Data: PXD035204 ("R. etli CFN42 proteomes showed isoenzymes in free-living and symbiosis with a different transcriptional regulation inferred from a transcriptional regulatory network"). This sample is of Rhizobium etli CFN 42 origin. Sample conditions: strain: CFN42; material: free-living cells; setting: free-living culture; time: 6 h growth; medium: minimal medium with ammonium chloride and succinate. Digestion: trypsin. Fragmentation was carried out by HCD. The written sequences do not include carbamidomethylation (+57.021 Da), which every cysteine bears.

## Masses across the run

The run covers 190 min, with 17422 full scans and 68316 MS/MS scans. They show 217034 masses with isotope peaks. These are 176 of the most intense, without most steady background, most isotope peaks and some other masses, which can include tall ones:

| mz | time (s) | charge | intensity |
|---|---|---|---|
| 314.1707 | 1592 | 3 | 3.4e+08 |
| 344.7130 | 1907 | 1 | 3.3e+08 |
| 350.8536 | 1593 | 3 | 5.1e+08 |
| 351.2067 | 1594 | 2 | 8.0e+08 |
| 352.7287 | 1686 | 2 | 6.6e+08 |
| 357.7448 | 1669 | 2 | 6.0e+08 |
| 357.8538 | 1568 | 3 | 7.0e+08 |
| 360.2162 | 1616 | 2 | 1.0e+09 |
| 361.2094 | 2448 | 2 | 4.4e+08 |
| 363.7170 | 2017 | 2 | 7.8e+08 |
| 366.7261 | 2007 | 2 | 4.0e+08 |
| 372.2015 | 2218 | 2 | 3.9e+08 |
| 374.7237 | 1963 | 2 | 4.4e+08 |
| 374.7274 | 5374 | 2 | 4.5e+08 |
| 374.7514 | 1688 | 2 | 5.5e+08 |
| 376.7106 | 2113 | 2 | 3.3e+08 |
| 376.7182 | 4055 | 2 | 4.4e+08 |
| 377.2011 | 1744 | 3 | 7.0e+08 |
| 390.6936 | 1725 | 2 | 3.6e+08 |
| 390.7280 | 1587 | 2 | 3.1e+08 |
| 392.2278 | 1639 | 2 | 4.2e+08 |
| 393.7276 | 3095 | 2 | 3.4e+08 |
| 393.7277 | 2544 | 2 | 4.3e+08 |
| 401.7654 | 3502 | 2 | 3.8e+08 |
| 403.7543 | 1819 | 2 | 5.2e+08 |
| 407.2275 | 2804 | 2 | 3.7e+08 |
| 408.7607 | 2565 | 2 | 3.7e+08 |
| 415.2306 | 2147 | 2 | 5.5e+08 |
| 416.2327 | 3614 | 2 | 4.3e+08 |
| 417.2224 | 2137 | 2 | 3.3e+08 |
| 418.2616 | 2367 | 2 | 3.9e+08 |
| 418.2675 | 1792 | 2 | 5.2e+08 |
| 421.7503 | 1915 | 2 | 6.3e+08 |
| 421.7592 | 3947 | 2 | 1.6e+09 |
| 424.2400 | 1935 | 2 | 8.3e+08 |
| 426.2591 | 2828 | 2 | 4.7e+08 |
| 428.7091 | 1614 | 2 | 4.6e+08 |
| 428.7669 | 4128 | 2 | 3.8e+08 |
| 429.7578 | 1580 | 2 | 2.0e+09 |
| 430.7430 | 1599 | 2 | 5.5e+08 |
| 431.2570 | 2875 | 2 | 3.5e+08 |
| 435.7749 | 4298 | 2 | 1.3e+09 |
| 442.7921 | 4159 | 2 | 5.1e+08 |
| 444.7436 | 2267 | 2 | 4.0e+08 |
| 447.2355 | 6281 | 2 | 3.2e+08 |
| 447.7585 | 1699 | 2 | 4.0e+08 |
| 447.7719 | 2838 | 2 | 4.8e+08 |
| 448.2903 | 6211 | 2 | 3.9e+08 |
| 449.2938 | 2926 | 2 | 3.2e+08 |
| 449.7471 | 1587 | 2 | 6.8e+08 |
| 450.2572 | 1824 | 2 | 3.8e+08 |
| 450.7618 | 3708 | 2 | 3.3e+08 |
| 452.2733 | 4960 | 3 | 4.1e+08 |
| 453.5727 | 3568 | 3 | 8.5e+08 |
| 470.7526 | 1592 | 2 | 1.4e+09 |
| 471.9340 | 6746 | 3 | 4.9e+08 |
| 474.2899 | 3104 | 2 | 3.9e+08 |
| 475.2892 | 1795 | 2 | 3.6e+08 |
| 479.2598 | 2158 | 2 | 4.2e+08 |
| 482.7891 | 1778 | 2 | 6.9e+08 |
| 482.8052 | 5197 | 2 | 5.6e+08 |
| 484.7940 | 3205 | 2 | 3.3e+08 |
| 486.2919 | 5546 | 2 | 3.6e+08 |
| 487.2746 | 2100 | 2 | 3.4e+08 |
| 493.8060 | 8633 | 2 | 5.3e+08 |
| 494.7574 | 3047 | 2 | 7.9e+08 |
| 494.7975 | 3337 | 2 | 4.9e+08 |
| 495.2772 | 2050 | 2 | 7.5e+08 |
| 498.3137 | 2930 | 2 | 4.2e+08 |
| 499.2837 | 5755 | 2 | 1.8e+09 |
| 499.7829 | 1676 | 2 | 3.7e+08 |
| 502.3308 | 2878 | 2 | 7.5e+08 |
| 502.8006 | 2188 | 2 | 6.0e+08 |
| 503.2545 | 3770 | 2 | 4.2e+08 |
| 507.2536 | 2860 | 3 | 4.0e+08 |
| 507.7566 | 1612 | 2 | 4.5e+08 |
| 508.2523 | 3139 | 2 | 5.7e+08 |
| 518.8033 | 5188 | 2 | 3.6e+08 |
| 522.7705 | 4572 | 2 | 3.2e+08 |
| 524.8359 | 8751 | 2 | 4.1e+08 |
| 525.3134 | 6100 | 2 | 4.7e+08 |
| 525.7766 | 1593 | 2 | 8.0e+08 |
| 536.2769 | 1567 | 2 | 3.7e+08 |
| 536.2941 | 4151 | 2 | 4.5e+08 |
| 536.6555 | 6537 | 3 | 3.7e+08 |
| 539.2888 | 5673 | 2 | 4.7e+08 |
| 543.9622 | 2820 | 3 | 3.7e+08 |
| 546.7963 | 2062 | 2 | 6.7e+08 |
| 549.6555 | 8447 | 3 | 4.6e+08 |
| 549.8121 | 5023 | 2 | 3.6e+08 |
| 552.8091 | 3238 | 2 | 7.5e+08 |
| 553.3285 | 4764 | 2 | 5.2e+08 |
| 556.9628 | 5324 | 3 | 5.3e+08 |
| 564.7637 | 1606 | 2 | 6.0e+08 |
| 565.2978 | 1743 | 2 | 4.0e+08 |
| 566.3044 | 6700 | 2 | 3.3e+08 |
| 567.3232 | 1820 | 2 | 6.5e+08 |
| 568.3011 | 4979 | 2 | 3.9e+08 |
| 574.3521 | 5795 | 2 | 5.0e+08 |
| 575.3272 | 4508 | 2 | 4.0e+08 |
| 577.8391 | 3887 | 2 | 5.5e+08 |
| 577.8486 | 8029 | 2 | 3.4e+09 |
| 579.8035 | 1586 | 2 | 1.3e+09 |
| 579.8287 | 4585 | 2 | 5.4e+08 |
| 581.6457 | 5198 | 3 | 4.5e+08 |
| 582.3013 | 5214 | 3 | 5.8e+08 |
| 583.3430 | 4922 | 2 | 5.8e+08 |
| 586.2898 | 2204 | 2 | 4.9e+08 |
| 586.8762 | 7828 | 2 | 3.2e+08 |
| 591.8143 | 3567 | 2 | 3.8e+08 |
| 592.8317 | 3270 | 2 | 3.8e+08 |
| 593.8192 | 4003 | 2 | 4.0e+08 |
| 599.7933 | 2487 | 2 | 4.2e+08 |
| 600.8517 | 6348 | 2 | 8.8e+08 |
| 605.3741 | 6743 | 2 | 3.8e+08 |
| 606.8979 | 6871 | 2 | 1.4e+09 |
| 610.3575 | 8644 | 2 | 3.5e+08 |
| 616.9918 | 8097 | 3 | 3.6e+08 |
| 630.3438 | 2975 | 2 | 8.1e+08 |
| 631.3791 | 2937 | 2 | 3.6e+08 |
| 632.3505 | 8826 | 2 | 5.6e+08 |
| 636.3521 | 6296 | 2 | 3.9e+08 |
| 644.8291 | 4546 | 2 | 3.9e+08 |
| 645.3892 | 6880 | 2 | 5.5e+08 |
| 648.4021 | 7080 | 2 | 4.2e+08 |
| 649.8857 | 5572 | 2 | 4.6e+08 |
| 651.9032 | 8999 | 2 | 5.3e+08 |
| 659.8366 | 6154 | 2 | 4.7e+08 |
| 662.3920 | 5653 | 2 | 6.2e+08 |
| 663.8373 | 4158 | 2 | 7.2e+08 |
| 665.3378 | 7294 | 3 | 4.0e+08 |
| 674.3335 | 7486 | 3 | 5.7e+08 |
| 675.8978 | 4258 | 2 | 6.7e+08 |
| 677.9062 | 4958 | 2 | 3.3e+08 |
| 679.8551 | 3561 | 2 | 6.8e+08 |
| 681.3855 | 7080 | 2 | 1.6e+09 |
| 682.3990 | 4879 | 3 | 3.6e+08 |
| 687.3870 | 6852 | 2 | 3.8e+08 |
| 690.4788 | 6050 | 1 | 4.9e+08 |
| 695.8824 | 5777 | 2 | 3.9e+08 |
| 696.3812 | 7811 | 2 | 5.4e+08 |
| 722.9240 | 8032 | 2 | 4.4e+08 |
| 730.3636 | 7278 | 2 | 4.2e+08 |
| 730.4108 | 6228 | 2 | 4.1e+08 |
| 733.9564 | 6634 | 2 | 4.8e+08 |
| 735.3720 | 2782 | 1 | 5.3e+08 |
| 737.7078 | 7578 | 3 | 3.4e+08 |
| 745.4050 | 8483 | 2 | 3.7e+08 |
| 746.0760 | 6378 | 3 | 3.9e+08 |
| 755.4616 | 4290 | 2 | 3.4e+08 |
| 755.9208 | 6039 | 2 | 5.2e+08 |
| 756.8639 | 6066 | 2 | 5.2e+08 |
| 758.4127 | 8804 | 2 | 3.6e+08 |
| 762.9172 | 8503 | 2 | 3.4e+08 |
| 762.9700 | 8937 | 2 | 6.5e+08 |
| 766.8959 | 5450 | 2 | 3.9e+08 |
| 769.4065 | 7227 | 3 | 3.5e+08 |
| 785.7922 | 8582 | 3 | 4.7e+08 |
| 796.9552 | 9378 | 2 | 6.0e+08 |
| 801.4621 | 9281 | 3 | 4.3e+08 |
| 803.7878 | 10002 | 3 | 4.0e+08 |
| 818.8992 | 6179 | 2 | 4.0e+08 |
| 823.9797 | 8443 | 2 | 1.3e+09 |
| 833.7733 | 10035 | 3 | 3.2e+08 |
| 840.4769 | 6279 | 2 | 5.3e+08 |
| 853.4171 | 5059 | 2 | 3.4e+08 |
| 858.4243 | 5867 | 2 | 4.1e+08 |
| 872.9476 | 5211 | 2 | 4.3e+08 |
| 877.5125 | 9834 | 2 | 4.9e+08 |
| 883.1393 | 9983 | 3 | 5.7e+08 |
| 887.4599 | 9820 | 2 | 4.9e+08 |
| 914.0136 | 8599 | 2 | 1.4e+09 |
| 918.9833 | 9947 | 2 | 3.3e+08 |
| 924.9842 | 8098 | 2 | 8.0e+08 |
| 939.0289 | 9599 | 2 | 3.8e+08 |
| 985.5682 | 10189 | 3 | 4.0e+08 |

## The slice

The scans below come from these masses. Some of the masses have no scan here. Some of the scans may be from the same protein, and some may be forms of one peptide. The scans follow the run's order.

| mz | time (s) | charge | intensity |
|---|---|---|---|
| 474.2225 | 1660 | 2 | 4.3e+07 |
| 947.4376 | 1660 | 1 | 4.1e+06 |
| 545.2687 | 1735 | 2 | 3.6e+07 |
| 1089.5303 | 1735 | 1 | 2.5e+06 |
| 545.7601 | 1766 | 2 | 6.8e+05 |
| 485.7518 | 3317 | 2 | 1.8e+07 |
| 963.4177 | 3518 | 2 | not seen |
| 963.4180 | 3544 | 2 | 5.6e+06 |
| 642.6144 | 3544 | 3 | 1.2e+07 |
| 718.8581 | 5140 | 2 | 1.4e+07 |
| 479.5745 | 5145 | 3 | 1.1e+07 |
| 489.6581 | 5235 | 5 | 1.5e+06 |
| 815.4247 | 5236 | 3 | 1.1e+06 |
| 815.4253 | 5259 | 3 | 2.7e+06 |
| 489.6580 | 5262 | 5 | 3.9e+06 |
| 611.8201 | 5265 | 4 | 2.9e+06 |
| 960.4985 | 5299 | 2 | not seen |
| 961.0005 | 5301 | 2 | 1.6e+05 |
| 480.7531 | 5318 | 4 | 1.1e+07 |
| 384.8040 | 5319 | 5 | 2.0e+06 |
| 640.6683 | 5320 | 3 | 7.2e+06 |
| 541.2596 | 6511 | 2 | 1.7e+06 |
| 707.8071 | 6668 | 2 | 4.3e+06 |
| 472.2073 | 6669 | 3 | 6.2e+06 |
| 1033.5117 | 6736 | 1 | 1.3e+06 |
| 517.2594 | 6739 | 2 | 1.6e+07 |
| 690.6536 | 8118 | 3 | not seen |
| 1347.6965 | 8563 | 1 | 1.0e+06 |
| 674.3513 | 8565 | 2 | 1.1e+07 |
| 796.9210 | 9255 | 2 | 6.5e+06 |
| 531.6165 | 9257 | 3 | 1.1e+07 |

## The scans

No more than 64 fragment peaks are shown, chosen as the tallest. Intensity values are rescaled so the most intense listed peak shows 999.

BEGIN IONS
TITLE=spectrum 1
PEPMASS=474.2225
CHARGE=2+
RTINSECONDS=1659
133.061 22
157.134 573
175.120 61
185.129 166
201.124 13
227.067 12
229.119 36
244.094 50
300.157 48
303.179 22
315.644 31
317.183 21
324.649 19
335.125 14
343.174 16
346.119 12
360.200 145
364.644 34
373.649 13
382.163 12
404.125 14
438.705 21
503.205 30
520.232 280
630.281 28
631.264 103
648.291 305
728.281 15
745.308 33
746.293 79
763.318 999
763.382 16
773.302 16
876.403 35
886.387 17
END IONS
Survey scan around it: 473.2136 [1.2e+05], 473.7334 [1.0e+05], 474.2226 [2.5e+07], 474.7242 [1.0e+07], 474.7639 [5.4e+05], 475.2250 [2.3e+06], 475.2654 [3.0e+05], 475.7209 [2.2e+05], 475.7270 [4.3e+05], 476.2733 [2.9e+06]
What each peak is: 157.134 (a2) | 175.120 (y1) | 185.129 (b2) | 201.124 (int. LD-28) | 229.119 (int. LD) | 244.094 (int. DQ) | 300.157 (b3) | 303.179 (y2) | 324.649 (y5^2) | 343.174 (y3-17) | 346.119 (int. QCG) | 360.200 (y3) | 373.649 (y6-17^2) | 382.163 (y6^2) | 404.125 (int. DQC) | 438.705 (y7^2) | 503.205 (y4-17) | 520.232 (y4) | 631.264 (y5-17) | 648.291 (y5) | 745.308 (y6-18) | 746.293 (y6-17) | 763.318 (y6) | 876.403 (y7)
Best match: ALDQCGQR
Confidence in the match: 0.99

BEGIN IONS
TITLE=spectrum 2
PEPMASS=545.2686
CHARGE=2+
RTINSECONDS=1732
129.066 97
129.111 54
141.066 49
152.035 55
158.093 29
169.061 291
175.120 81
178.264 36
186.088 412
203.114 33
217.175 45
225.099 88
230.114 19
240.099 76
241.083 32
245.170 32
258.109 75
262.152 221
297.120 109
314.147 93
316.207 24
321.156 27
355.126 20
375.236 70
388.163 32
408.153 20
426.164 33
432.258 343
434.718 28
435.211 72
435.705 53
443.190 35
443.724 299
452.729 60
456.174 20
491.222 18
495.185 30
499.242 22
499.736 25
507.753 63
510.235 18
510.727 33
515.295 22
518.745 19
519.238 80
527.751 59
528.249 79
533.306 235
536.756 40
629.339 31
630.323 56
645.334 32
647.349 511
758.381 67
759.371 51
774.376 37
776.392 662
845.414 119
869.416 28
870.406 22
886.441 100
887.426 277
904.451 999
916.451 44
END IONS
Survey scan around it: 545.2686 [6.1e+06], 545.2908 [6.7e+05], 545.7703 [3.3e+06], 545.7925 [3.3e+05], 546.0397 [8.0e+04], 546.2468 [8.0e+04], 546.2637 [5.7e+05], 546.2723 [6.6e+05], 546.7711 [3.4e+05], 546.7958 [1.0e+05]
What each peak is: 158.093 (a2) | 169.061 (b2-17) | 175.120 (y1) | 186.088 (b2) | 230.114 (int. QE-28) | 240.099 (int. QE-18) | 258.109 (int. QE) | 262.152 (y2) | 297.120 (b3-17) | 314.147 (b3) | 375.236 (y3) | 426.164 (b4-17) | 432.258 (y4) | 443.190 (b4) | 443.724 (y8-18^2) | 452.729 (y8^2) | 507.753 (y9-18^2) | 515.295 (y5-18) | 533.306 (y5) | 536.756 (prec-17^2) | 629.339 (y6-18) | 630.323 (y6-17) | 647.349 (y6) | 758.381 (y7-18) | 759.371 (y7-17) | 776.392 (y7) | 886.441 (y8-18) | 887.426 (y8-17) | 904.451 (y8)
Best match: GQQENTGLSR
Confidence in the match: 0.99

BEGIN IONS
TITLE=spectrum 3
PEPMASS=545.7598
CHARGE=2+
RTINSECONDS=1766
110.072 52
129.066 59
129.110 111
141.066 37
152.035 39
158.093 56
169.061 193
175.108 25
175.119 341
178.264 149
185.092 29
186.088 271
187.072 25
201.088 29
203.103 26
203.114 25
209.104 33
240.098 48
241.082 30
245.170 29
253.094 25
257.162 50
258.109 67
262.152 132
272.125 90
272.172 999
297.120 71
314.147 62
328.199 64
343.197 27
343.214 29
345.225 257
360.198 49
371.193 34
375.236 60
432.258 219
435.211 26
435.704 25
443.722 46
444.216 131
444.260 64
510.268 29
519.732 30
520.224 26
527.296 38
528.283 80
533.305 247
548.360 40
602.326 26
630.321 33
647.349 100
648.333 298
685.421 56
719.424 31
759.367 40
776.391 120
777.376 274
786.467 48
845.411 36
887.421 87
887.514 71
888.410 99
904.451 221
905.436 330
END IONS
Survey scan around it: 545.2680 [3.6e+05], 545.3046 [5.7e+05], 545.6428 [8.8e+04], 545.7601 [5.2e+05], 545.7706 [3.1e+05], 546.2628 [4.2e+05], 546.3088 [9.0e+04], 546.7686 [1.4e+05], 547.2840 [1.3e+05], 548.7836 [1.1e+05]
Against scan 2, this peptide measures about 0.98 Da heavier. The peaks in common include scan 2's b2, b3, y1, y2, y3, y4 and y5. Moved by the same mass: scan 2's y6 to 648.333, y7 to 777.376, y8 to 905.436.
What each peak is: 158.093 (a2) | 169.061 (b2-17) | 175.119 (y1) | 186.088 (b2) | 240.098 (int. QE-18) | 258.109 (int. QE) | 262.152 (y2) | 297.120 (b3-17) | 314.147 (b3) | 375.236 (y3) | 432.258 (y4) | 444.216 (y8-18^2) | 533.305 (y5) | 630.321 (y6-18) | 648.333 (y6) | 759.367 (y7-18) | 777.376 (y7) | 887.421 (y8-18) | 888.410 (y8-17) | 905.436 (y8)
Best match: GQQEN[+0.9840]TGLSR
Confidence in the match: 0.98

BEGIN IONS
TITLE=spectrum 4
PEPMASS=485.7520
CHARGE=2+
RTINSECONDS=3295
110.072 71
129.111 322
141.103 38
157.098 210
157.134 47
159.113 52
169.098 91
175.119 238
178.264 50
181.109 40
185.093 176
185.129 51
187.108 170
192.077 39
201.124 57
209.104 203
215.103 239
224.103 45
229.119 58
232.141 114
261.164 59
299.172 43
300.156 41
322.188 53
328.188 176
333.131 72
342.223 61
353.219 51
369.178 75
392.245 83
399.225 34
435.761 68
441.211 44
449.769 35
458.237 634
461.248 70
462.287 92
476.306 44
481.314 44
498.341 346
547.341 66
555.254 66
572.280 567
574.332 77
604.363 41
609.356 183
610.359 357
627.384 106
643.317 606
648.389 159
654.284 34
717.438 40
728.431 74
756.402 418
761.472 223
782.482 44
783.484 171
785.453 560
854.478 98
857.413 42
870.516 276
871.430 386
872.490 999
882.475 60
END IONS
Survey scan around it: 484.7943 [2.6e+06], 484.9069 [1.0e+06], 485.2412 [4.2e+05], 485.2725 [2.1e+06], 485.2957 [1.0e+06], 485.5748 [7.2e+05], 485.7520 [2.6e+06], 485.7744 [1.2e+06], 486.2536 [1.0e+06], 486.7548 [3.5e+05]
What each peak is: 175.119 (y1) | 187.108 (a2) | 215.103 (b2) | 232.141 (y2) | 299.172 (int. LAN) | 300.156 (int. DLA) | 328.188 (b3) | 399.225 (b4) | 441.211 (y4-17) | 458.237 (y4) | 555.254 (y5-17) | 572.280 (y5) | 643.317 (y6) | 756.402 (y7) | 871.430 (y8)
Best match: VDLANPEGR
Confidence in the match: 0.55
Alternative assignments: VDIANPEGR, probability 0.40
I/L variants: identical fragment masses.

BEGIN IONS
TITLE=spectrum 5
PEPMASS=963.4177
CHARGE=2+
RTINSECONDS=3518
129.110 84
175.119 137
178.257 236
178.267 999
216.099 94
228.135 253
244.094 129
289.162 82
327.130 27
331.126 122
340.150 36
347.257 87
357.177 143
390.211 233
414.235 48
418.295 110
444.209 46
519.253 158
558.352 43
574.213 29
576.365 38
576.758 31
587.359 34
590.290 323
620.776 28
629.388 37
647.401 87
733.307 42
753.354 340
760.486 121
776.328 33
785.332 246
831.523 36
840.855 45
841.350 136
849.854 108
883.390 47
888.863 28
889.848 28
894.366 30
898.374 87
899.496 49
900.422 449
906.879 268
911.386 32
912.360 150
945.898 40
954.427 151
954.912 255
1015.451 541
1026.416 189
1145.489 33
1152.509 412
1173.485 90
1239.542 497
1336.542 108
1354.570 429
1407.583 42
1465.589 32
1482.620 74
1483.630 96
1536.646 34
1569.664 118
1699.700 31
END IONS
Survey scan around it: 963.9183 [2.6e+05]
What each peak is: 175.119 (y1) | 216.099 (int. SQ) | 228.135 (b2) | 244.094 (int. NE) | 289.162 (y2) | 331.126 (int. NES) | 340.150 (b3-17) | 357.177 (b3) | 390.211 (y3) | 444.209 (b4) | 519.253 (y4) | 576.758 (y9^2) | 590.290 (y5) | 733.307 (y12-17^2) | 753.354 (y6) | 776.328 (y13-18^2) | 785.332 (y13^2) | 840.855 (y14-18^2) | 849.854 (y14^2) | 883.390 (y7-17) | 894.366 (b8-17) | 900.422 (y7) | 906.879 (y15^2) | 911.386 (b8) | 954.912 (prec-17^2) | 1015.451 (y8) | 1026.416 (b9) | 1145.489 (a10) | 1152.509 (y9) | 1173.485 (b10) | 1239.542 (y10) | 1336.542 (b11) | 1354.570 (y11) | 1407.583 (b12) | 1465.589 (y12-17) | 1482.620 (y12) | 1483.630 (y12 iso1) | 1569.664 (y13)
Best match: INESQDSHDFYAETNR
Confidence in the match: 0.99

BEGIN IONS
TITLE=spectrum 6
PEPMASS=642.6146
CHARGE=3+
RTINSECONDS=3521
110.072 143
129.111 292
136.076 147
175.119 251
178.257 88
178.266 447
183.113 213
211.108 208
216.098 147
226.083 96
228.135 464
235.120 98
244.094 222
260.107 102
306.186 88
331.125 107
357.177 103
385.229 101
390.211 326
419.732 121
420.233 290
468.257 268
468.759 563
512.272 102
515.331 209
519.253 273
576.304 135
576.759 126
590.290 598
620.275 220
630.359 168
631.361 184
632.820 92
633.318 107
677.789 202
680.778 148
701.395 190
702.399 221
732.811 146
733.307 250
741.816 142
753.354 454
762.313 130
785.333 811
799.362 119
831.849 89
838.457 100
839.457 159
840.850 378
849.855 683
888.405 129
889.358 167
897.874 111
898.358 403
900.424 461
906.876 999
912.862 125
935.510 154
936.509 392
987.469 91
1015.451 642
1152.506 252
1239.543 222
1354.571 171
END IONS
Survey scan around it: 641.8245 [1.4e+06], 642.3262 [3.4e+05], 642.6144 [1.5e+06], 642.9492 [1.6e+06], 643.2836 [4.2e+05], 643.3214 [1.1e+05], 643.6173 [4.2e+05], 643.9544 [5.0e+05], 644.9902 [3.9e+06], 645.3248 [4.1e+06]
The same neutral mass as scan 5, in a different charge state and at about the same time. The peaks in common include that scan's y8, y9, y9^2, y10, y11, y13^2, y14^2 and y15^2.
What each peak is: 110.072 (immonium H) | 136.076 (immonium Y) | 175.119 (y1) | 211.108 (b2-17) | 216.098 (int. SQ) | 226.083 (int. NE-18) | 228.135 (b2) | 244.094 (int. NE) | 331.125 (int. NES) | 357.177 (b3) | 390.211 (y3) | 519.253 (y4) | 576.759 (y9^2) | 590.290 (y5) | 620.275 (y10^2) | 677.789 (y11^2) | 732.811 (y12-18^2) | 733.307 (y12-17^2) | 741.816 (y12^2) | 753.354 (y6) | 785.333 (y13^2) | 840.850 (y14-18^2) | 849.855 (y14^2) | 897.874 (y15-18^2) | 898.358 (y15-17^2) | 900.424 (y7) | 906.876 (y15^2) | 1015.451 (y8) | 1152.506 (y9) | 1239.543 (y10) | 1354.571 (y11)
Best match: INESQDSHDFYAETNR
Confidence in the match: 0.99

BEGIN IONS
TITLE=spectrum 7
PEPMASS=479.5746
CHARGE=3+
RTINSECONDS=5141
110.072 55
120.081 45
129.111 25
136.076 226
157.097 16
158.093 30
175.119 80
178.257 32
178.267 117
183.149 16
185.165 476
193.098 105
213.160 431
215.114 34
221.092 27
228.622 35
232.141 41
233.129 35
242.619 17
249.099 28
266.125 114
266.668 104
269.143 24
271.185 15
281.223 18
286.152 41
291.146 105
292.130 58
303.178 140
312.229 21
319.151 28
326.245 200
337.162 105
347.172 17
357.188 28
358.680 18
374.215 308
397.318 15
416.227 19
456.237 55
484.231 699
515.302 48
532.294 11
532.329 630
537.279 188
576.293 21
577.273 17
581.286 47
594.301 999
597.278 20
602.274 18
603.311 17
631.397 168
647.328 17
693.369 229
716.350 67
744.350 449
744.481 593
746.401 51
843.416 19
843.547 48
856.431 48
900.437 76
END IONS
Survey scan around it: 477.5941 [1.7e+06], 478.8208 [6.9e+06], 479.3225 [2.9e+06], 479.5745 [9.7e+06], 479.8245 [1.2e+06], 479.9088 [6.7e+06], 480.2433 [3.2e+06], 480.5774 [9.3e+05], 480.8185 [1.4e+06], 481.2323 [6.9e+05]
What each peak is: 110.072 (immonium H) | 120.081 (immonium F) | 136.076 (immonium Y) | 157.097 (int. VG) | 158.093 (y1-17) | 175.119 (y1) | 193.098 (int. GY-28) | 215.114 (y2-17) | 221.092 (int. GY) | 232.141 (y2) | 242.619 (b4^2) | 249.099 (b2-17) | 266.125 (b2) | 269.143 (y5^2) | 286.152 (y3-17) | 291.146 (b5^2) | 292.130 (int. GYA) | 303.178 (y3) | 319.151 (b3-18) | 337.162 (b3) | 347.172 (int. QAF) | 357.188 (y4-17) | 374.215 (y4) | 456.237 (a4) | 484.231 (b4) | 537.279 (y5) | 577.273 (y6-17) | 581.286 (b5) | 594.301 (y6) | 693.369 (y7) | 716.350 (a6) | 744.350 (b6) | 843.416 (b7) | 856.431 (y8) | 900.437 (b8)
Best match: HQAFPYVGYAAGR
Confidence in the match: 0.99
Probably mixed in: VLVANVMGR/2 at m/z 479.78, with 213.160 (b2) | 312.229 (b3) | 576.293 (y5) | 647.328 (y6) | 746.401 (y7)

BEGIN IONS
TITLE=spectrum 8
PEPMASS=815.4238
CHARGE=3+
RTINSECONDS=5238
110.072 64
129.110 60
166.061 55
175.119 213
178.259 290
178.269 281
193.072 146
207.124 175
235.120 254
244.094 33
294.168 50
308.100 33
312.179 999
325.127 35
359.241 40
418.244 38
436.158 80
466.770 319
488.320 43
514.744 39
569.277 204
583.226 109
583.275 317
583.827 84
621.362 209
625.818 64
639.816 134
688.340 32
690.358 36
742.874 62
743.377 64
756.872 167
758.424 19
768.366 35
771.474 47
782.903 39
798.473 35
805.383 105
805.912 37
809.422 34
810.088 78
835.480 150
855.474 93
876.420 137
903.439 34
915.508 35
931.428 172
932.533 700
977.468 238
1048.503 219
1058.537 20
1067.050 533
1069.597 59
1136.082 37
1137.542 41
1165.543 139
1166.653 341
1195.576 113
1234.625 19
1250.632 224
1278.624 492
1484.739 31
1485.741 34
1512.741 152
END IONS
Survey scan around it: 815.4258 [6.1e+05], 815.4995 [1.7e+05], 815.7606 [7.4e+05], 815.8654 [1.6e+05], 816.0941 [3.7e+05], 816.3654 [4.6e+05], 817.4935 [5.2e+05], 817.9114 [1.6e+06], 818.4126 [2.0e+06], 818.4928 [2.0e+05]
What each peak is: 110.072 (immonium H) | 175.119 (y1) | 207.124 (int. PH-28) | 235.120 (int. PH) | 244.094 (int. EN) | 294.168 (y2-18) | 312.179 (y2) | 418.244 (y7^2) | 466.770 (y8^2) | 514.744 (b9^2) | 583.275 (b10^2) | 583.827 (y10^2) | 621.362 (int. PPVVLD) | 639.816 (b11^2) | 688.340 (b12^2) | 756.872 (b13^2) | 768.366 (b7) | 809.422 (prec-18^3) | 835.480 (y7) | 903.439 (a8) | 915.508 (y8-17) | 931.428 (b8) | 932.533 (y8) | 1058.537 (b19-17^2) | 1067.050 (b19^2) | 1069.597 (y9) | 1136.082 (y19-17^2) | 1137.542 (a10) | 1165.543 (b10) | 1166.653 (y10) | 1250.632 (a11) | 1278.624 (b11) | 1484.739 (a13) | 1485.741 (a13 iso1) | 1512.741 (b13)
Best match: VGPDRENYPHLPHPPVVLDHR
Confidence in the match: 0.99

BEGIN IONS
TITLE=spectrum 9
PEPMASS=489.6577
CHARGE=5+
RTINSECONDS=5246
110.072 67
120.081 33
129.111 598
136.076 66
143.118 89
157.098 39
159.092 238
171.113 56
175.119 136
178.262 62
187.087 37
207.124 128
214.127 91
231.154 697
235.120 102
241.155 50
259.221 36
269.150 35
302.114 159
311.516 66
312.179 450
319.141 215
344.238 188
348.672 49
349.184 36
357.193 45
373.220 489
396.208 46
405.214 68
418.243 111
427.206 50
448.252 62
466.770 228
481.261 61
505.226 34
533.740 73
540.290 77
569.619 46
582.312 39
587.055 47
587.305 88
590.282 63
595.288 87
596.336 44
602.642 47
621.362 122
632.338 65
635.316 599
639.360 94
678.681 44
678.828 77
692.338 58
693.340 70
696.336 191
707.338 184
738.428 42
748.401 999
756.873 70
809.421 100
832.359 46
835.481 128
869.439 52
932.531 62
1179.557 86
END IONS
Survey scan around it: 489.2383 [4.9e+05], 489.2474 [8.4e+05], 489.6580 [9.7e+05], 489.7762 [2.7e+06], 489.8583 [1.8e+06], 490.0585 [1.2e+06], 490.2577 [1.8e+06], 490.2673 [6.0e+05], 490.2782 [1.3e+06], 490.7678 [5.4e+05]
Same neutral mass as scan 8, in a different charge state and at about the same time. The peaks in common include that scan's b13^2, y1, y2, y7, y7^2, y8 and y8^2.
What each peak is: 110.072 (immonium H) | 136.076 (immonium Y) | 157.098 (b2) | 175.119 (y1) | 311.516 (y8^3) | 312.179 (y2) | 418.243 (y7^2) | 427.206 (y3) | 466.770 (y8^2) | 540.290 (y4) | 569.619 (b15^3) | 582.312 (int. PHLPH) | 602.642 (b16^3) | 621.362 (int. PPVVLD) | 639.360 (y5) | 738.428 (y6) | 756.873 (b13^2) | 835.481 (y7) | 932.531 (y8)
Best match: VGPDRENYPHLPHPPVVLDHR
Confidence in the match: 0.90
Probably mixed in: GLLTM[+15.9949]VSSR/2 at m/z 490.27, with 171.113 (b2) | 349.184 (y3) | 448.252 (y4) | 595.288 (y5) | 696.336 (y6) | 809.421 (y7)

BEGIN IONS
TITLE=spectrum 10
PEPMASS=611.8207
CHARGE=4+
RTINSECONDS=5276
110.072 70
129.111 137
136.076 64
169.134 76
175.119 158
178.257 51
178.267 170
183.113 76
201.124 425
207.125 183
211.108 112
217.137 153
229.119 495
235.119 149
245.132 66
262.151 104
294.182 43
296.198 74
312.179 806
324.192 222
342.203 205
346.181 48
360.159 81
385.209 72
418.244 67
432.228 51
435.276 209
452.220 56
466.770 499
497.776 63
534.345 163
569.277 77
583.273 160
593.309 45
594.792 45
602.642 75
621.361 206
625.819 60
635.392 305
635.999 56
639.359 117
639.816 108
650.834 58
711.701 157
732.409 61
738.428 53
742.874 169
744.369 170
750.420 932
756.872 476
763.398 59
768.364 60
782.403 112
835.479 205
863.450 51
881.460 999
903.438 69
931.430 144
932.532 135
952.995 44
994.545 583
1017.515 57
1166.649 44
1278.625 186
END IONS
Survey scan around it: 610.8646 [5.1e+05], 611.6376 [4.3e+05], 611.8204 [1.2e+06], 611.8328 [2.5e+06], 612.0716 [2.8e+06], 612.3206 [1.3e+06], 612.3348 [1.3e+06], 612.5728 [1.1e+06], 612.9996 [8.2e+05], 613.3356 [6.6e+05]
The same neutral mass as scan 9, at another charge and at about the same time. The peaks in common include scan 9's y1, y2, y5, y6, y7, y7^2, y8 and y8^2.
What each peak is: 110.072 (immonium H) | 136.076 (immonium Y) | 175.119 (y1) | 294.182 (int. PPV) | 296.198 (int. PVV) | 312.179 (y2) | 418.244 (y7^2) | 466.770 (y8^2) | 583.273 (b10^2) | 602.642 (b16^3) | 621.361 (int. PPVVLD) | 639.359 (y5) | 639.816 (b11^2) | 711.701 (b19^3) | 738.428 (y6) | 756.872 (b13^2) | 763.398 (y19^3) | 768.364 (b7) | 782.403 (y20^3) | 835.479 (y7) | 903.438 (a8) | 931.430 (b8) | 932.532 (y8) | 952.995 (b17^2) | 1166.649 (y10) | 1278.625 (b11)
Best match: VGPDRENYPHLPHPPVVLDHR
Confidence in the match: 0.99

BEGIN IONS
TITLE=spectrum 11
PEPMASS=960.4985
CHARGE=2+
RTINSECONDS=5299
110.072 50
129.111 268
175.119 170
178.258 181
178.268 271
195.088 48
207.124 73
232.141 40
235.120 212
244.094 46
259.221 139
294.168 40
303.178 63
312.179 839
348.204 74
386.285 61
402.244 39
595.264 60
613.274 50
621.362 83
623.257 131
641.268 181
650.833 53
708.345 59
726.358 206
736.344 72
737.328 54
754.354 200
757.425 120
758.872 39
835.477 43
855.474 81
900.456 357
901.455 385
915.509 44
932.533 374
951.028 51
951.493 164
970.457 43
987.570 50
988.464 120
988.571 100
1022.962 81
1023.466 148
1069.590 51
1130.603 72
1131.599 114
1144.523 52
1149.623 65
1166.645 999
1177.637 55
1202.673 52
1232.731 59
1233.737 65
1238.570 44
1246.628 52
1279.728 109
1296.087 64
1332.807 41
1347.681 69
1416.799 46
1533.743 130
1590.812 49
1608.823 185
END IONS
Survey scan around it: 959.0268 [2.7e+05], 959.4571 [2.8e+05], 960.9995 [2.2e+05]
Against scan 8, this peptide measures about 524.27 Da lighter. Recurring here: scan 8's y1, y2, y7, y8, y9 and y10. Shifted by that mass: scan 8's b7 to 244.094 (b2 here), b10 to 641.268 (b5 here), b11 to 754.354 (b6 here), b13 to 988.464 (b8 here).
What each peak is: 110.072 (immonium H) | 175.119 (y1) | 207.124 (int. PH-28) | 235.120 (int. PH) | 244.094 (b2) | 294.168 (y2-18) | 312.179 (y2) | 348.204 (int. PHL) | 613.274 (a5) | 621.362 (int. PPVVLD) | 623.257 (b5-18) | 641.268 (b5) | 726.358 (a6) | 736.344 (b6-18) | 737.328 (b6-17) | 754.354 (b6) | 757.425 (y13^2) | 835.477 (y7) | 915.509 (y8-17) | 932.533 (y8) | 951.493 (prec-18^2) | 970.457 (b8-18) | 988.464 (b8) | 1069.590 (y9) | 1149.623 (y10-17) | 1166.645 (y10) | 1279.728 (y11) | 1416.799 (y12) | 1590.812 (b14-18) | 1608.823 (b14)
Best match: ENYPHLPHPPVVLDHR
Confidence in the match: 0.99

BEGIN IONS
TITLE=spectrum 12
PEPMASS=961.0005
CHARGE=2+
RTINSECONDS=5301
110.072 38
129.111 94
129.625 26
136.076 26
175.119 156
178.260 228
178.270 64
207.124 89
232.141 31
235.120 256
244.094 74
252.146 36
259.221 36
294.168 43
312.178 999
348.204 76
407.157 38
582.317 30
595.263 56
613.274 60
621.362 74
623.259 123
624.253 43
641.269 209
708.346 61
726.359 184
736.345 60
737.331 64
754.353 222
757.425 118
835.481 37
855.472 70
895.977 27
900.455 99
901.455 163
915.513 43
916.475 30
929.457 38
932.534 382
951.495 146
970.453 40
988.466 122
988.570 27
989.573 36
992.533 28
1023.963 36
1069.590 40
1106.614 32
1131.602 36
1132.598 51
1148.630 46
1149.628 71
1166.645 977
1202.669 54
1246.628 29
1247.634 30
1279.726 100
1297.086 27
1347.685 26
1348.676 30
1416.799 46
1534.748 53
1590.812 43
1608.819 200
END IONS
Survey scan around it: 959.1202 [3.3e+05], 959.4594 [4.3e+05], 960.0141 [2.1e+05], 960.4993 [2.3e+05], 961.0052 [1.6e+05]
What each peak is: 110.072 (immonium H) | 136.076 (immonium Y) | 175.119 (y1) | 207.124 (int. PH-28) | 235.120 (int. PH) | 244.094 (b2) | 294.168 (y2-18) | 312.178 (y2) | 348.204 (int. PHL) | 407.157 (b3) | 582.317 (int. PHLPH) | 613.274 (a5) | 621.362 (int. PPVVLD) | 623.259 (b5-18) | 641.269 (b5) | 726.359 (a6) | 736.345 (b6-18) | 737.331 (b6-17) | 754.353 (b6) | 757.425 (y13^2) | 835.481 (y7) | 895.977 (y15^2) | 915.513 (y8-17) | 932.534 (y8) | 951.495 (prec-18^2) | 970.453 (b8-18) | 988.466 (b8) | 1069.590 (y9) | 1148.630 (y10-18) | 1149.628 (y10-17) | 1166.645 (y10) | 1279.726 (y11) | 1416.799 (y12) | 1590.812 (b14-18) | 1608.819 (b14)
Best match: ENYPHLPHPPVVLDHR picked at isotope +1
Confidence in the match: 0.99

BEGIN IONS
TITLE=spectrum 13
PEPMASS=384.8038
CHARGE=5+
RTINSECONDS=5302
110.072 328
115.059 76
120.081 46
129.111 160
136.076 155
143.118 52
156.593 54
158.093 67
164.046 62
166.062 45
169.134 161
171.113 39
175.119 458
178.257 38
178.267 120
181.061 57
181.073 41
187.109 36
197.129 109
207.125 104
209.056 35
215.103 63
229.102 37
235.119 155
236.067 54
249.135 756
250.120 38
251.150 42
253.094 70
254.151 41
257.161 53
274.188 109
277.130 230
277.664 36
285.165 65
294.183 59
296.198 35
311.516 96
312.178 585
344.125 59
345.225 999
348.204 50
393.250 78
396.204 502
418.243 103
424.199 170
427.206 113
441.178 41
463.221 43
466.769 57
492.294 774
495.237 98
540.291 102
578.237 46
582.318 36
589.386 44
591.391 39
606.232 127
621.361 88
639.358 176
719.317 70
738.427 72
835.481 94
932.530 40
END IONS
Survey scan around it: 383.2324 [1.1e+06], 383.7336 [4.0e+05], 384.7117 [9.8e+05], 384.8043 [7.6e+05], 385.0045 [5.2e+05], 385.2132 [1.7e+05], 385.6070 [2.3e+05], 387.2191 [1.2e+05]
The same neutral mass as scan 11, at another charge and at about the same time. The peaks in common include that scan's y1, y2, y7 and y8.
What each peak is: 110.072 (immonium H) | 136.076 (immonium Y) | 156.593 (y2^2) | 158.093 (y1-17) | 175.119 (y1) | 294.183 (int. PPV) | 296.198 (int. PVV) | 311.516 (y8^3) | 312.178 (y2) | 348.204 (int. PHL) | 393.250 (int. PPVV) | 418.243 (y7^2) | 427.206 (y3) | 466.769 (y8^2) | 540.291 (y4) | 582.318 (int. PHLPH) | 621.361 (int. PPVVLD) | 639.358 (y5) | 738.427 (y6) | 835.481 (y7) | 932.530 (y8)
Best match: ENYPHLPHPPVVLDHR
Confidence in the match: 0.99

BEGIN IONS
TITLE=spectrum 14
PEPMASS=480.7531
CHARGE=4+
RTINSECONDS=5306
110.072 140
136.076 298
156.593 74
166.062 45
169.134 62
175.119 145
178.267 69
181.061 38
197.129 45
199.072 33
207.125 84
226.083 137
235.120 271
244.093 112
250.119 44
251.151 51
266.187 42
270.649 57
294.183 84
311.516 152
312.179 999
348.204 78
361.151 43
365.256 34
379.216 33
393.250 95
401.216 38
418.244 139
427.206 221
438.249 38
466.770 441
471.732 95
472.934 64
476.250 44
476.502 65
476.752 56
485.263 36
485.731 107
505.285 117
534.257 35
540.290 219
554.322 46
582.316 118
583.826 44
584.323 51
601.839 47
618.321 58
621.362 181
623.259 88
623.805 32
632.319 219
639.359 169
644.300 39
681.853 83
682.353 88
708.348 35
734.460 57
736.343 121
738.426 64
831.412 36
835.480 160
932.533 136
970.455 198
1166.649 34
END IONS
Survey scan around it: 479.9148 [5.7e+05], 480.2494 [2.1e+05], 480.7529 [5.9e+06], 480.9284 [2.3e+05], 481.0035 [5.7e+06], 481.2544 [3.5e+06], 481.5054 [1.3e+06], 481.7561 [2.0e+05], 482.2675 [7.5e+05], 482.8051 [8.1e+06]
Same neutral mass as scan 13, in a different charge state and at about the same time. Recurring here: that scan's y4, y5, y6, y7, y7^2, y8, y8^2 and y8^3.
What each peak is: 110.072 (immonium H) | 136.076 (immonium Y) | 156.593 (y2^2) | 169.134 (int. PV-28) | 175.119 (y1) | 197.129 (int. PV) | 207.125 (int. PH-28) | 226.083 (b2-18) | 235.120 (int. PH) | 244.093 (b2) | 251.151 (int. HL) | 270.649 (y4^2) | 294.183 (int. PPV) | 311.516 (y8^3) | 312.179 (y2) | 348.204 (int. PHL) | 379.216 (y13^4) | 393.250 (int. PPVV) | 418.244 (y7^2) | 427.206 (y3) | 466.770 (y8^2) | 472.934 (y12^3) | 476.250 (prec-18^4) | 476.502 (prec-17^4) | 476.752 (prec-17^4 iso1) | 485.263 (int. HLPH) | 485.731 (b8-18^2) | 505.285 (y13^3) | 534.257 (b9-18^2) | 540.290 (y4) | 582.316 (int. PHLPH) | 583.826 (y10^2) | 584.323 (y10^2 iso1) | 621.362 (int. PPVVLD) | 623.259 (b5-18) | 632.319 (b11-18^2) | 639.359 (y5) | 681.853 (b12-18^2) | 682.353 (b12-18^2 iso1) | 736.343 (b6-18) | 738.426 (y6) | 835.480 (y7) | 932.533 (y8) | 970.455 (b8-18) | 1166.649 (y10)
Best match: ENYPHLPHPPVVLDHR
Confidence in the match: 0.99

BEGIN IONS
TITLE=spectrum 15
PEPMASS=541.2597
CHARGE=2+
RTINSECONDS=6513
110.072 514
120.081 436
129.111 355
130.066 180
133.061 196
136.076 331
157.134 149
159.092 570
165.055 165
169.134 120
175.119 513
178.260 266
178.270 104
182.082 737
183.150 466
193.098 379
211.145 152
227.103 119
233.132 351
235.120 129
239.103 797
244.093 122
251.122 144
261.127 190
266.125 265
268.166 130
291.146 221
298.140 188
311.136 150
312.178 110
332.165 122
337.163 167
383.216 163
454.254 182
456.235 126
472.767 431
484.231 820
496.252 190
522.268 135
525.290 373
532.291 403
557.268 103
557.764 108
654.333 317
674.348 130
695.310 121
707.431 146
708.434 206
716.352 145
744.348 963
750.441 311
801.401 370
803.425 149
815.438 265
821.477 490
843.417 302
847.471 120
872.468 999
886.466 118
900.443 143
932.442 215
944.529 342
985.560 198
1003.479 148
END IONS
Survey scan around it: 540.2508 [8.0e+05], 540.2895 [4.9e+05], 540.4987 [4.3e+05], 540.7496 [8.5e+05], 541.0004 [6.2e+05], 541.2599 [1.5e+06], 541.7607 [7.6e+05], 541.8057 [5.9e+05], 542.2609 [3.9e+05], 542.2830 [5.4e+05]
Compared with scan 7, the neutral mass is about 355.20 Da lighter. Shared peaks include that scan's b2, b3, b4, b5^2, b6, b7 and b8. Shifted by that mass: that scan's y5 to 182.082 (y1 here), y6 to 239.103 (y2 here).
What each peak is: 110.072 (immonium H) | 120.081 (immonium F) | 136.076 (immonium Y) | 182.082 (y1) | 239.103 (y2) | 266.125 (b2) | 291.146 (b5^2) | 337.163 (b3) | 456.235 (a4) | 484.231 (b4) | 716.352 (a6) | 744.348 (b6) | 843.417 (b7) | 900.443 (b8)
Best match: HQAFPYVGY
Confidence in the match: 0.99

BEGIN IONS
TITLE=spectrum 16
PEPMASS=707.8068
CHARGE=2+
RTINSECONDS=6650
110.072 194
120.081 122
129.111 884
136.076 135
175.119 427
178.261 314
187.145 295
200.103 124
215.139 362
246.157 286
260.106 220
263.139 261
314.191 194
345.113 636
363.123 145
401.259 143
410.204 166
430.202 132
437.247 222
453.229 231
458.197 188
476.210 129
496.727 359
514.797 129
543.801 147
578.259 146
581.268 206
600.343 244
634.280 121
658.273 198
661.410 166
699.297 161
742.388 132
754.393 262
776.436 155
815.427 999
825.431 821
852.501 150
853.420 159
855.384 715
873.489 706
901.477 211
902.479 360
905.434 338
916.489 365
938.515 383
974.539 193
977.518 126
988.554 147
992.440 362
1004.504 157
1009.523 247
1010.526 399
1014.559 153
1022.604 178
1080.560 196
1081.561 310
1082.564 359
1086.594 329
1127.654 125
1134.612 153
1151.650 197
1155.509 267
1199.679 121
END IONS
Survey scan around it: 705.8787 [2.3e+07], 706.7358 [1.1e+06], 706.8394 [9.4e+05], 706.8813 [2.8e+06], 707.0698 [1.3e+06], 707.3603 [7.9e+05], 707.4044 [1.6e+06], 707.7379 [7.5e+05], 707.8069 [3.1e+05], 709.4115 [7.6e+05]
What each peak is: 110.072 (immonium H) | 120.081 (immonium F) | 136.076 (immonium Y) | 175.119 (y1) | 260.106 (b2) | 453.229 (y3) | 496.727 (y8^2) | 578.259 (y9^2) | 658.273 (y10^2) | 699.297 (y5) | 855.384 (y7) | 992.440 (y8) | 1155.509 (y9)
Best match: VCYHGVMDMFR
Confidence in the match: 0.99

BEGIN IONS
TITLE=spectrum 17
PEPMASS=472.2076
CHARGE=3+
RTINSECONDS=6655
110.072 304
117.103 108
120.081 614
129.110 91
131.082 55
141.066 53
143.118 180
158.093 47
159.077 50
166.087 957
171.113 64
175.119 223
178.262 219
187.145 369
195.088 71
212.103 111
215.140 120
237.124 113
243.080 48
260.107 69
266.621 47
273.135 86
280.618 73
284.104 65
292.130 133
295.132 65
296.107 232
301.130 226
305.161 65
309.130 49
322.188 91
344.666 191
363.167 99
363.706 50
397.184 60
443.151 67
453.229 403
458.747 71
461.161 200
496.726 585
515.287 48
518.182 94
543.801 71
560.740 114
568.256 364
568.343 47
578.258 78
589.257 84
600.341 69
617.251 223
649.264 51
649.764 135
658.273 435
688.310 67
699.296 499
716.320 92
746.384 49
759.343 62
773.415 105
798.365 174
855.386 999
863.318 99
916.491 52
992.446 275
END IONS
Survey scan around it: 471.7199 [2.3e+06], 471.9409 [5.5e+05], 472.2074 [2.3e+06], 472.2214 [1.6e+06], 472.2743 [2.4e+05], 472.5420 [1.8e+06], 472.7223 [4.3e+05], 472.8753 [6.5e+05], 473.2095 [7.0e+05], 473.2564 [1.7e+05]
Same neutral mass as scan 16, in a different charge state and at about the same time. Recurring here: that scan's y1, y3, y5, y7, y8, y8^2, y9^2 and y10^2.
What each peak is: 110.072 (immonium H) | 120.081 (immonium F) | 158.093 (y1-17) | 175.119 (y1) | 195.088 (int. HG) | 260.107 (b2) | 273.135 (int. YH-28) | 280.618 (b4^2) | 301.130 (int. YH) | 305.161 (y2-17) | 309.130 (b5^2) | 322.188 (y2) | 453.229 (y3) | 461.161 (int. CYH) | 496.726 (y8^2) | 518.182 (int. CYHG) | 568.256 (y4) | 578.258 (y9^2) | 589.257 (a5) | 617.251 (b5) | 649.264 (y10-18^2) | 649.764 (y10-17^2) | 658.273 (y10^2) | 699.296 (y5) | 716.320 (b6) | 798.365 (y6) | 855.386 (y7) | 992.446 (y8)
Best match: VCYHGVMDMFR
Confidence in the match: 0.99

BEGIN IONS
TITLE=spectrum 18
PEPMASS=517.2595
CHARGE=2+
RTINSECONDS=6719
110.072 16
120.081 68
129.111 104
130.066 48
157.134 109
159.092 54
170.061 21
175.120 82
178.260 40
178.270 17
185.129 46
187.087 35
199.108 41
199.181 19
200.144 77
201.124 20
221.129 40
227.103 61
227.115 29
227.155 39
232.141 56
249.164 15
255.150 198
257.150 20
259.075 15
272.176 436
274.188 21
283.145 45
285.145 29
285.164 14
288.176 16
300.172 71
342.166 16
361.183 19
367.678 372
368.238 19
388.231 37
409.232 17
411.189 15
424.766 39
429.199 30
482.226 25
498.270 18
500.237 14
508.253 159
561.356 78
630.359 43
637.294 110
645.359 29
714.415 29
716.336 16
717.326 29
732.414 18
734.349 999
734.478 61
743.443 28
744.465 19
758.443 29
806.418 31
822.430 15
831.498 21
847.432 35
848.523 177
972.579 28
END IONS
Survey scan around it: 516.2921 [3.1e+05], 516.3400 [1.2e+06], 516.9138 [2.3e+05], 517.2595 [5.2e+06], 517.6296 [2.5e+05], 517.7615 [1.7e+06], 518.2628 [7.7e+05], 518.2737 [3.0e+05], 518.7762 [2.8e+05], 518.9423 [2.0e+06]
What each peak is: 120.081 (immonium F) | 159.092 (immonium W) | 175.120 (y1) | 199.108 (int. PE-28) | 227.103 (int. PE) | 232.141 (y2) | 272.176 (a2) | 300.172 (b2) | 361.183 (y3) | 367.678 (y6^2) | 508.253 (y4) | 637.294 (y5) | 716.336 (y6-18) | 717.326 (y6-17) | 734.349 (y6) | 847.432 (y7)
Best match: WLPEFEGR
Confidence in the match: 0.99

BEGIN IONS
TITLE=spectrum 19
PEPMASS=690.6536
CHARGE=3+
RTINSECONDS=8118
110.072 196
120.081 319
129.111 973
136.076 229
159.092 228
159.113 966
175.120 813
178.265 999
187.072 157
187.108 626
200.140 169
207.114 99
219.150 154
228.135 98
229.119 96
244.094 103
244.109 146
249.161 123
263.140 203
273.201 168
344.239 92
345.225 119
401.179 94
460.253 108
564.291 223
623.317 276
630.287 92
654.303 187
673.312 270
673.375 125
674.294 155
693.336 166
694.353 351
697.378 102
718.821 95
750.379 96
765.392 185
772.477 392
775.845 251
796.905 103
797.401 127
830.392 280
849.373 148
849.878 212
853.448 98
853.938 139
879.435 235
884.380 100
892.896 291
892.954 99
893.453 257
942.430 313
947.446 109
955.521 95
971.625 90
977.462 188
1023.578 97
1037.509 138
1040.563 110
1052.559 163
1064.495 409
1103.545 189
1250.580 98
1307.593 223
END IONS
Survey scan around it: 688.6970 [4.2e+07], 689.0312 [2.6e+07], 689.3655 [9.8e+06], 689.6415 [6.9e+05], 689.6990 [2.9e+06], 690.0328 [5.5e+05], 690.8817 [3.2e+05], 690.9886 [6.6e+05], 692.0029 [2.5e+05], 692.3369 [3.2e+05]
What each peak is: 110.072 (immonium H) | 120.081 (immonium F) | 159.092 (immonium W) | 159.113 (a2) | 175.120 (y1) | 187.072 (int. EG) | 187.108 (b2) | 244.094 (int. NE) | 244.109 (int. GW) | 564.291 (y5) | 654.303 (y11^2) | 693.336 (y6) | 718.821 (y12^2) | 775.845 (y13^2) | 830.392 (y7) | 849.373 (y14^2) | 849.878 (y14^2 iso1) | 892.896 (y15^2) | 942.430 (y16^2) | 977.462 (y8) | 1064.495 (y9) | 1250.580 (y10) | 1307.593 (y11)
Best match: SVVSFNEGWSFHEGFGQR
Confidence in the match: 0.99

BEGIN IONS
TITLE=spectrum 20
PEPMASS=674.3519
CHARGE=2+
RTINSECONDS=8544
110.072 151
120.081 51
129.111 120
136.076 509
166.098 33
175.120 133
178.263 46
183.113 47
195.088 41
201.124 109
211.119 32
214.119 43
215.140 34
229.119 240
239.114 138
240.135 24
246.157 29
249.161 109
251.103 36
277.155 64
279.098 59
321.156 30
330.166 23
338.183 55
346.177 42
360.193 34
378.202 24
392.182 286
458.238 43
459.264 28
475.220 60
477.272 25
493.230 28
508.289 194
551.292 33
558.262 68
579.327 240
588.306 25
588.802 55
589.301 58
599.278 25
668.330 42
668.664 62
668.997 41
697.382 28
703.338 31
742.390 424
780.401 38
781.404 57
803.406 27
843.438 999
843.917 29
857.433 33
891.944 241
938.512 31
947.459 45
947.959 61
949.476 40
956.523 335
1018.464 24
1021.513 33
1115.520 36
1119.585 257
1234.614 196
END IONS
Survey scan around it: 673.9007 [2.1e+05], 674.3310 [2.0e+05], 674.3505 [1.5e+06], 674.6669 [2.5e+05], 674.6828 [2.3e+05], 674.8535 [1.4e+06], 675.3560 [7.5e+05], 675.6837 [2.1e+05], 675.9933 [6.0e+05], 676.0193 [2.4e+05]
What each peak is: 136.076 (immonium Y) | 175.120 (y1) | 201.124 (a2) | 215.140 (int. LT) | 229.119 (b2) | 249.161 (int. YL-28) | 251.103 (int. DY-28) | 277.155 (int. YL) | 279.098 (int. DY) | 321.156 (y2-17) | 338.183 (y2) | 360.193 (int. YLT-18) | 378.202 (int. YLT) | 392.182 (b3) | 493.230 (int. DYLT) | 508.289 (y4) | 551.292 (y9-18^2) | 579.327 (y5) | 588.306 (b5-18) | 742.390 (y6) | 843.438 (y7) | 938.512 (y8-18) | 956.523 (y8) | 1119.585 (y9) | 1234.614 (y10)
Best match: IDYLTYAGIYR
Confidence in the match: 0.99

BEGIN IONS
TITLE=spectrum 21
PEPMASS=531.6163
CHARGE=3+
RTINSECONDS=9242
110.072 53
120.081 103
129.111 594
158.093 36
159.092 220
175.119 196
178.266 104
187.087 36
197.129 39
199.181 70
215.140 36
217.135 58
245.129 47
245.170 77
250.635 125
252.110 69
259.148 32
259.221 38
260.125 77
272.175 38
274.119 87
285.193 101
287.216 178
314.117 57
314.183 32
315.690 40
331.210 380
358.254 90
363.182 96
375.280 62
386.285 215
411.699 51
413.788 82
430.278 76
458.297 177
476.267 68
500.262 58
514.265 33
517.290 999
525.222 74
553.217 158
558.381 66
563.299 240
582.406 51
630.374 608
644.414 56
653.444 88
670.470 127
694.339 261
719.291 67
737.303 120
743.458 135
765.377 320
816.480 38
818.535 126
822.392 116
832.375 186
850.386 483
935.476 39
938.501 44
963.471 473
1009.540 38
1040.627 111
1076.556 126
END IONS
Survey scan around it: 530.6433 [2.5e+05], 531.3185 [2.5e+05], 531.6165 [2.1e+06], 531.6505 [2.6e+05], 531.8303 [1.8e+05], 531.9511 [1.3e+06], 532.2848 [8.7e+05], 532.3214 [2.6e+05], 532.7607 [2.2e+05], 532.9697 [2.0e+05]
What each peak is: 110.072 (immonium H) | 158.093 (y1-17) | 159.092 (immonium W) | 175.119 (y1) | 250.635 (y4-17^2) | 252.110 (int. NH) | 259.148 (y4^2) | 274.119 (a2) | 314.183 (y3-17) | 315.690 (y5^2) | 331.210 (y3) | 500.262 (y4-17) | 517.290 (y4) | 525.222 (a4) | 553.217 (b4) | 630.374 (y5) | 719.291 (b6-18) | 737.303 (b6) | 743.458 (y6) | 822.392 (a7) | 832.375 (b7-18) | 850.386 (b7) | 935.476 (a8) | 963.471 (b8) | 1040.627 (y9) | 1076.556 (b9)
Best match: DWNHPSIIIWGVR
Confidence in the match: 0.99

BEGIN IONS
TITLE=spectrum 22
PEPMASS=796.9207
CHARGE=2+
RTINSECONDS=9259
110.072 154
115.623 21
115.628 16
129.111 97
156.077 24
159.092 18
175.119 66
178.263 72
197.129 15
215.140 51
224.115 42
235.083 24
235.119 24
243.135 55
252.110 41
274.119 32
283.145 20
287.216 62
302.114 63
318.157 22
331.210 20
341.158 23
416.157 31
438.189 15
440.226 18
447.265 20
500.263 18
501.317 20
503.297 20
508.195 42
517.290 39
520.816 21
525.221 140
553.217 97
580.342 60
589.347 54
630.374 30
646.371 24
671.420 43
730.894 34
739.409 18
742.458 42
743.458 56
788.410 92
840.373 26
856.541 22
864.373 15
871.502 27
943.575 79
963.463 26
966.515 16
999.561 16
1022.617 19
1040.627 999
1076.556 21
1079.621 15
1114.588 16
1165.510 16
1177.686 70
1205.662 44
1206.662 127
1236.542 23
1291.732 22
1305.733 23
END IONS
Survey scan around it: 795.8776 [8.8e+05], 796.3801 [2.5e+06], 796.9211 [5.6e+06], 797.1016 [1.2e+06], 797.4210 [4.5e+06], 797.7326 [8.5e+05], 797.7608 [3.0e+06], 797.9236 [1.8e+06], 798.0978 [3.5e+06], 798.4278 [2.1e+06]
The same neutral mass as scan 21, in a different charge state and at about the same time. Recurring here: scan 21's b8, b9, y1, y3, y4, y5, y6 and y9.
What each peak is: 110.072 (immonium H) | 159.092 (immonium W) | 175.119 (y1) | 224.115 (int. NH-28) | 235.119 (int. HP) | 252.110 (int. NH) | 274.119 (a2) | 302.114 (b2) | 331.210 (y3) | 416.157 (b3) | 438.189 (int. WNH) | 500.263 (y4-17) | 517.290 (y4) | 520.816 (y9^2) | 525.221 (a4) | 553.217 (b4) | 580.342 (y10-18^2) | 589.347 (y10^2) | 630.374 (y5) | 646.371 (y11^2) | 730.894 (y12-17^2) | 739.409 (y12^2) | 743.458 (y6) | 788.410 (prec-17^2) | 856.541 (y7) | 943.575 (y8) | 963.463 (b8) | 1022.617 (y9-18) | 1040.627 (y9) | 1076.556 (b9) | 1177.686 (y10) | 1291.732 (y11)
Best match: DWNHPSIIIWGVR
Confidence in the match: 0.99

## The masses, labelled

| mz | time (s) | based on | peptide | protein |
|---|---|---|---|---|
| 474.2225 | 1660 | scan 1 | ALDQCGQR | lacZ2 |
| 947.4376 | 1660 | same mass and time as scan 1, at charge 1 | ALDQCGQR | lacZ2 |
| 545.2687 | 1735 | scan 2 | GQQENTGLSR | lacZ2 |
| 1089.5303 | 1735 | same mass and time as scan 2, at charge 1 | GQQENTGLSR | lacZ2 |
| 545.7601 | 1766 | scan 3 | GQQEN[+0.9840]TGLSR | lacZ2 |
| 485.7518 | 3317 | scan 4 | VDLANPEGR (I or L uncertain) | lacZ2 |
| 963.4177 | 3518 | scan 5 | INESQDSHDFYAETNR | lacZ2 |
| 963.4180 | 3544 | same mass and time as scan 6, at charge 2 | INESQDSHDFYAETNR | lacZ2 |
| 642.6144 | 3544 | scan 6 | INESQDSHDFYAETNR | lacZ2 |
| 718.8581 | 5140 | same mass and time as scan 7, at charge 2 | HQAFPYVGYAAGR | lacZ2 |
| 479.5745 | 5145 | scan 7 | HQAFPYVGYAAGR | lacZ2 |
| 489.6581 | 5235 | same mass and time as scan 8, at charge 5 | VGPDRENYPHLPHPPVVLDHR | lacZ2 |
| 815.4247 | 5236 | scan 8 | VGPDRENYPHLPHPPVVLDHR | lacZ2 |
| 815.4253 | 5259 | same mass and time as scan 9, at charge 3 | VGPDRENYPHLPHPPVVLDHR | lacZ2 |
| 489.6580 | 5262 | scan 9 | VGPDRENYPHLPHPPVVLDHR | lacZ2 |
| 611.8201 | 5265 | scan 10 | VGPDRENYPHLPHPPVVLDHR | lacZ2 |
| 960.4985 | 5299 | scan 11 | ENYPHLPHPPVVLDHR | lacZ2 |
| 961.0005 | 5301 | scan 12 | ENYPHLPHPPVVLDHR picked at isotope +1 | lacZ2 |
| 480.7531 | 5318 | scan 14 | ENYPHLPHPPVVLDHR | lacZ2 |
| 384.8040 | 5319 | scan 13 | ENYPHLPHPPVVLDHR | lacZ2 |
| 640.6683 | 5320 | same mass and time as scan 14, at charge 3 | ENYPHLPHPPVVLDHR | lacZ2 |
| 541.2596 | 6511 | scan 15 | HQAFPYVGY | lacZ2 |
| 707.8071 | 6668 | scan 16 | VCYHGVMDMFR | lacZ2 |
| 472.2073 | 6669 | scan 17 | VCYHGVMDMFR | lacZ2 |
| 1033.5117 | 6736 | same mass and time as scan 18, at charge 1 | WLPEFEGR | lacZ2 |
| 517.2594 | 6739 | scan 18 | WLPEFEGR | lacZ2 |
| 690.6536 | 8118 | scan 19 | SVVSFNEGWSFHEGFGQR | lacZ2 |
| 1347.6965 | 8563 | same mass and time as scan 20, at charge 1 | IDYLTYAGIYR | lacZ2 |
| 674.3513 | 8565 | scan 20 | IDYLTYAGIYR | lacZ2 |
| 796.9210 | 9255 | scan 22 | DWNHPSIIIWGVR | lacZ2 |
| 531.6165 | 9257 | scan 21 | DWNHPSIIIWGVR | lacZ2 |

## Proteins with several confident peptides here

- Scans 1, 2, 3, 4, 5, 6, 7, 8, 9, 10, 11, 12, 13, 14, 15, 16, 17, 18, 19, 20, 21 and 22: 13 peptides of Beta-D-galactosidase protein (lacZ2, Q2K3X6). These scans cover residues 3-20, 62-69, 135-145, 178-186, 283-295, 366-394, 445-454, 522-532, 592-612 and 677-684 of its 748 residues.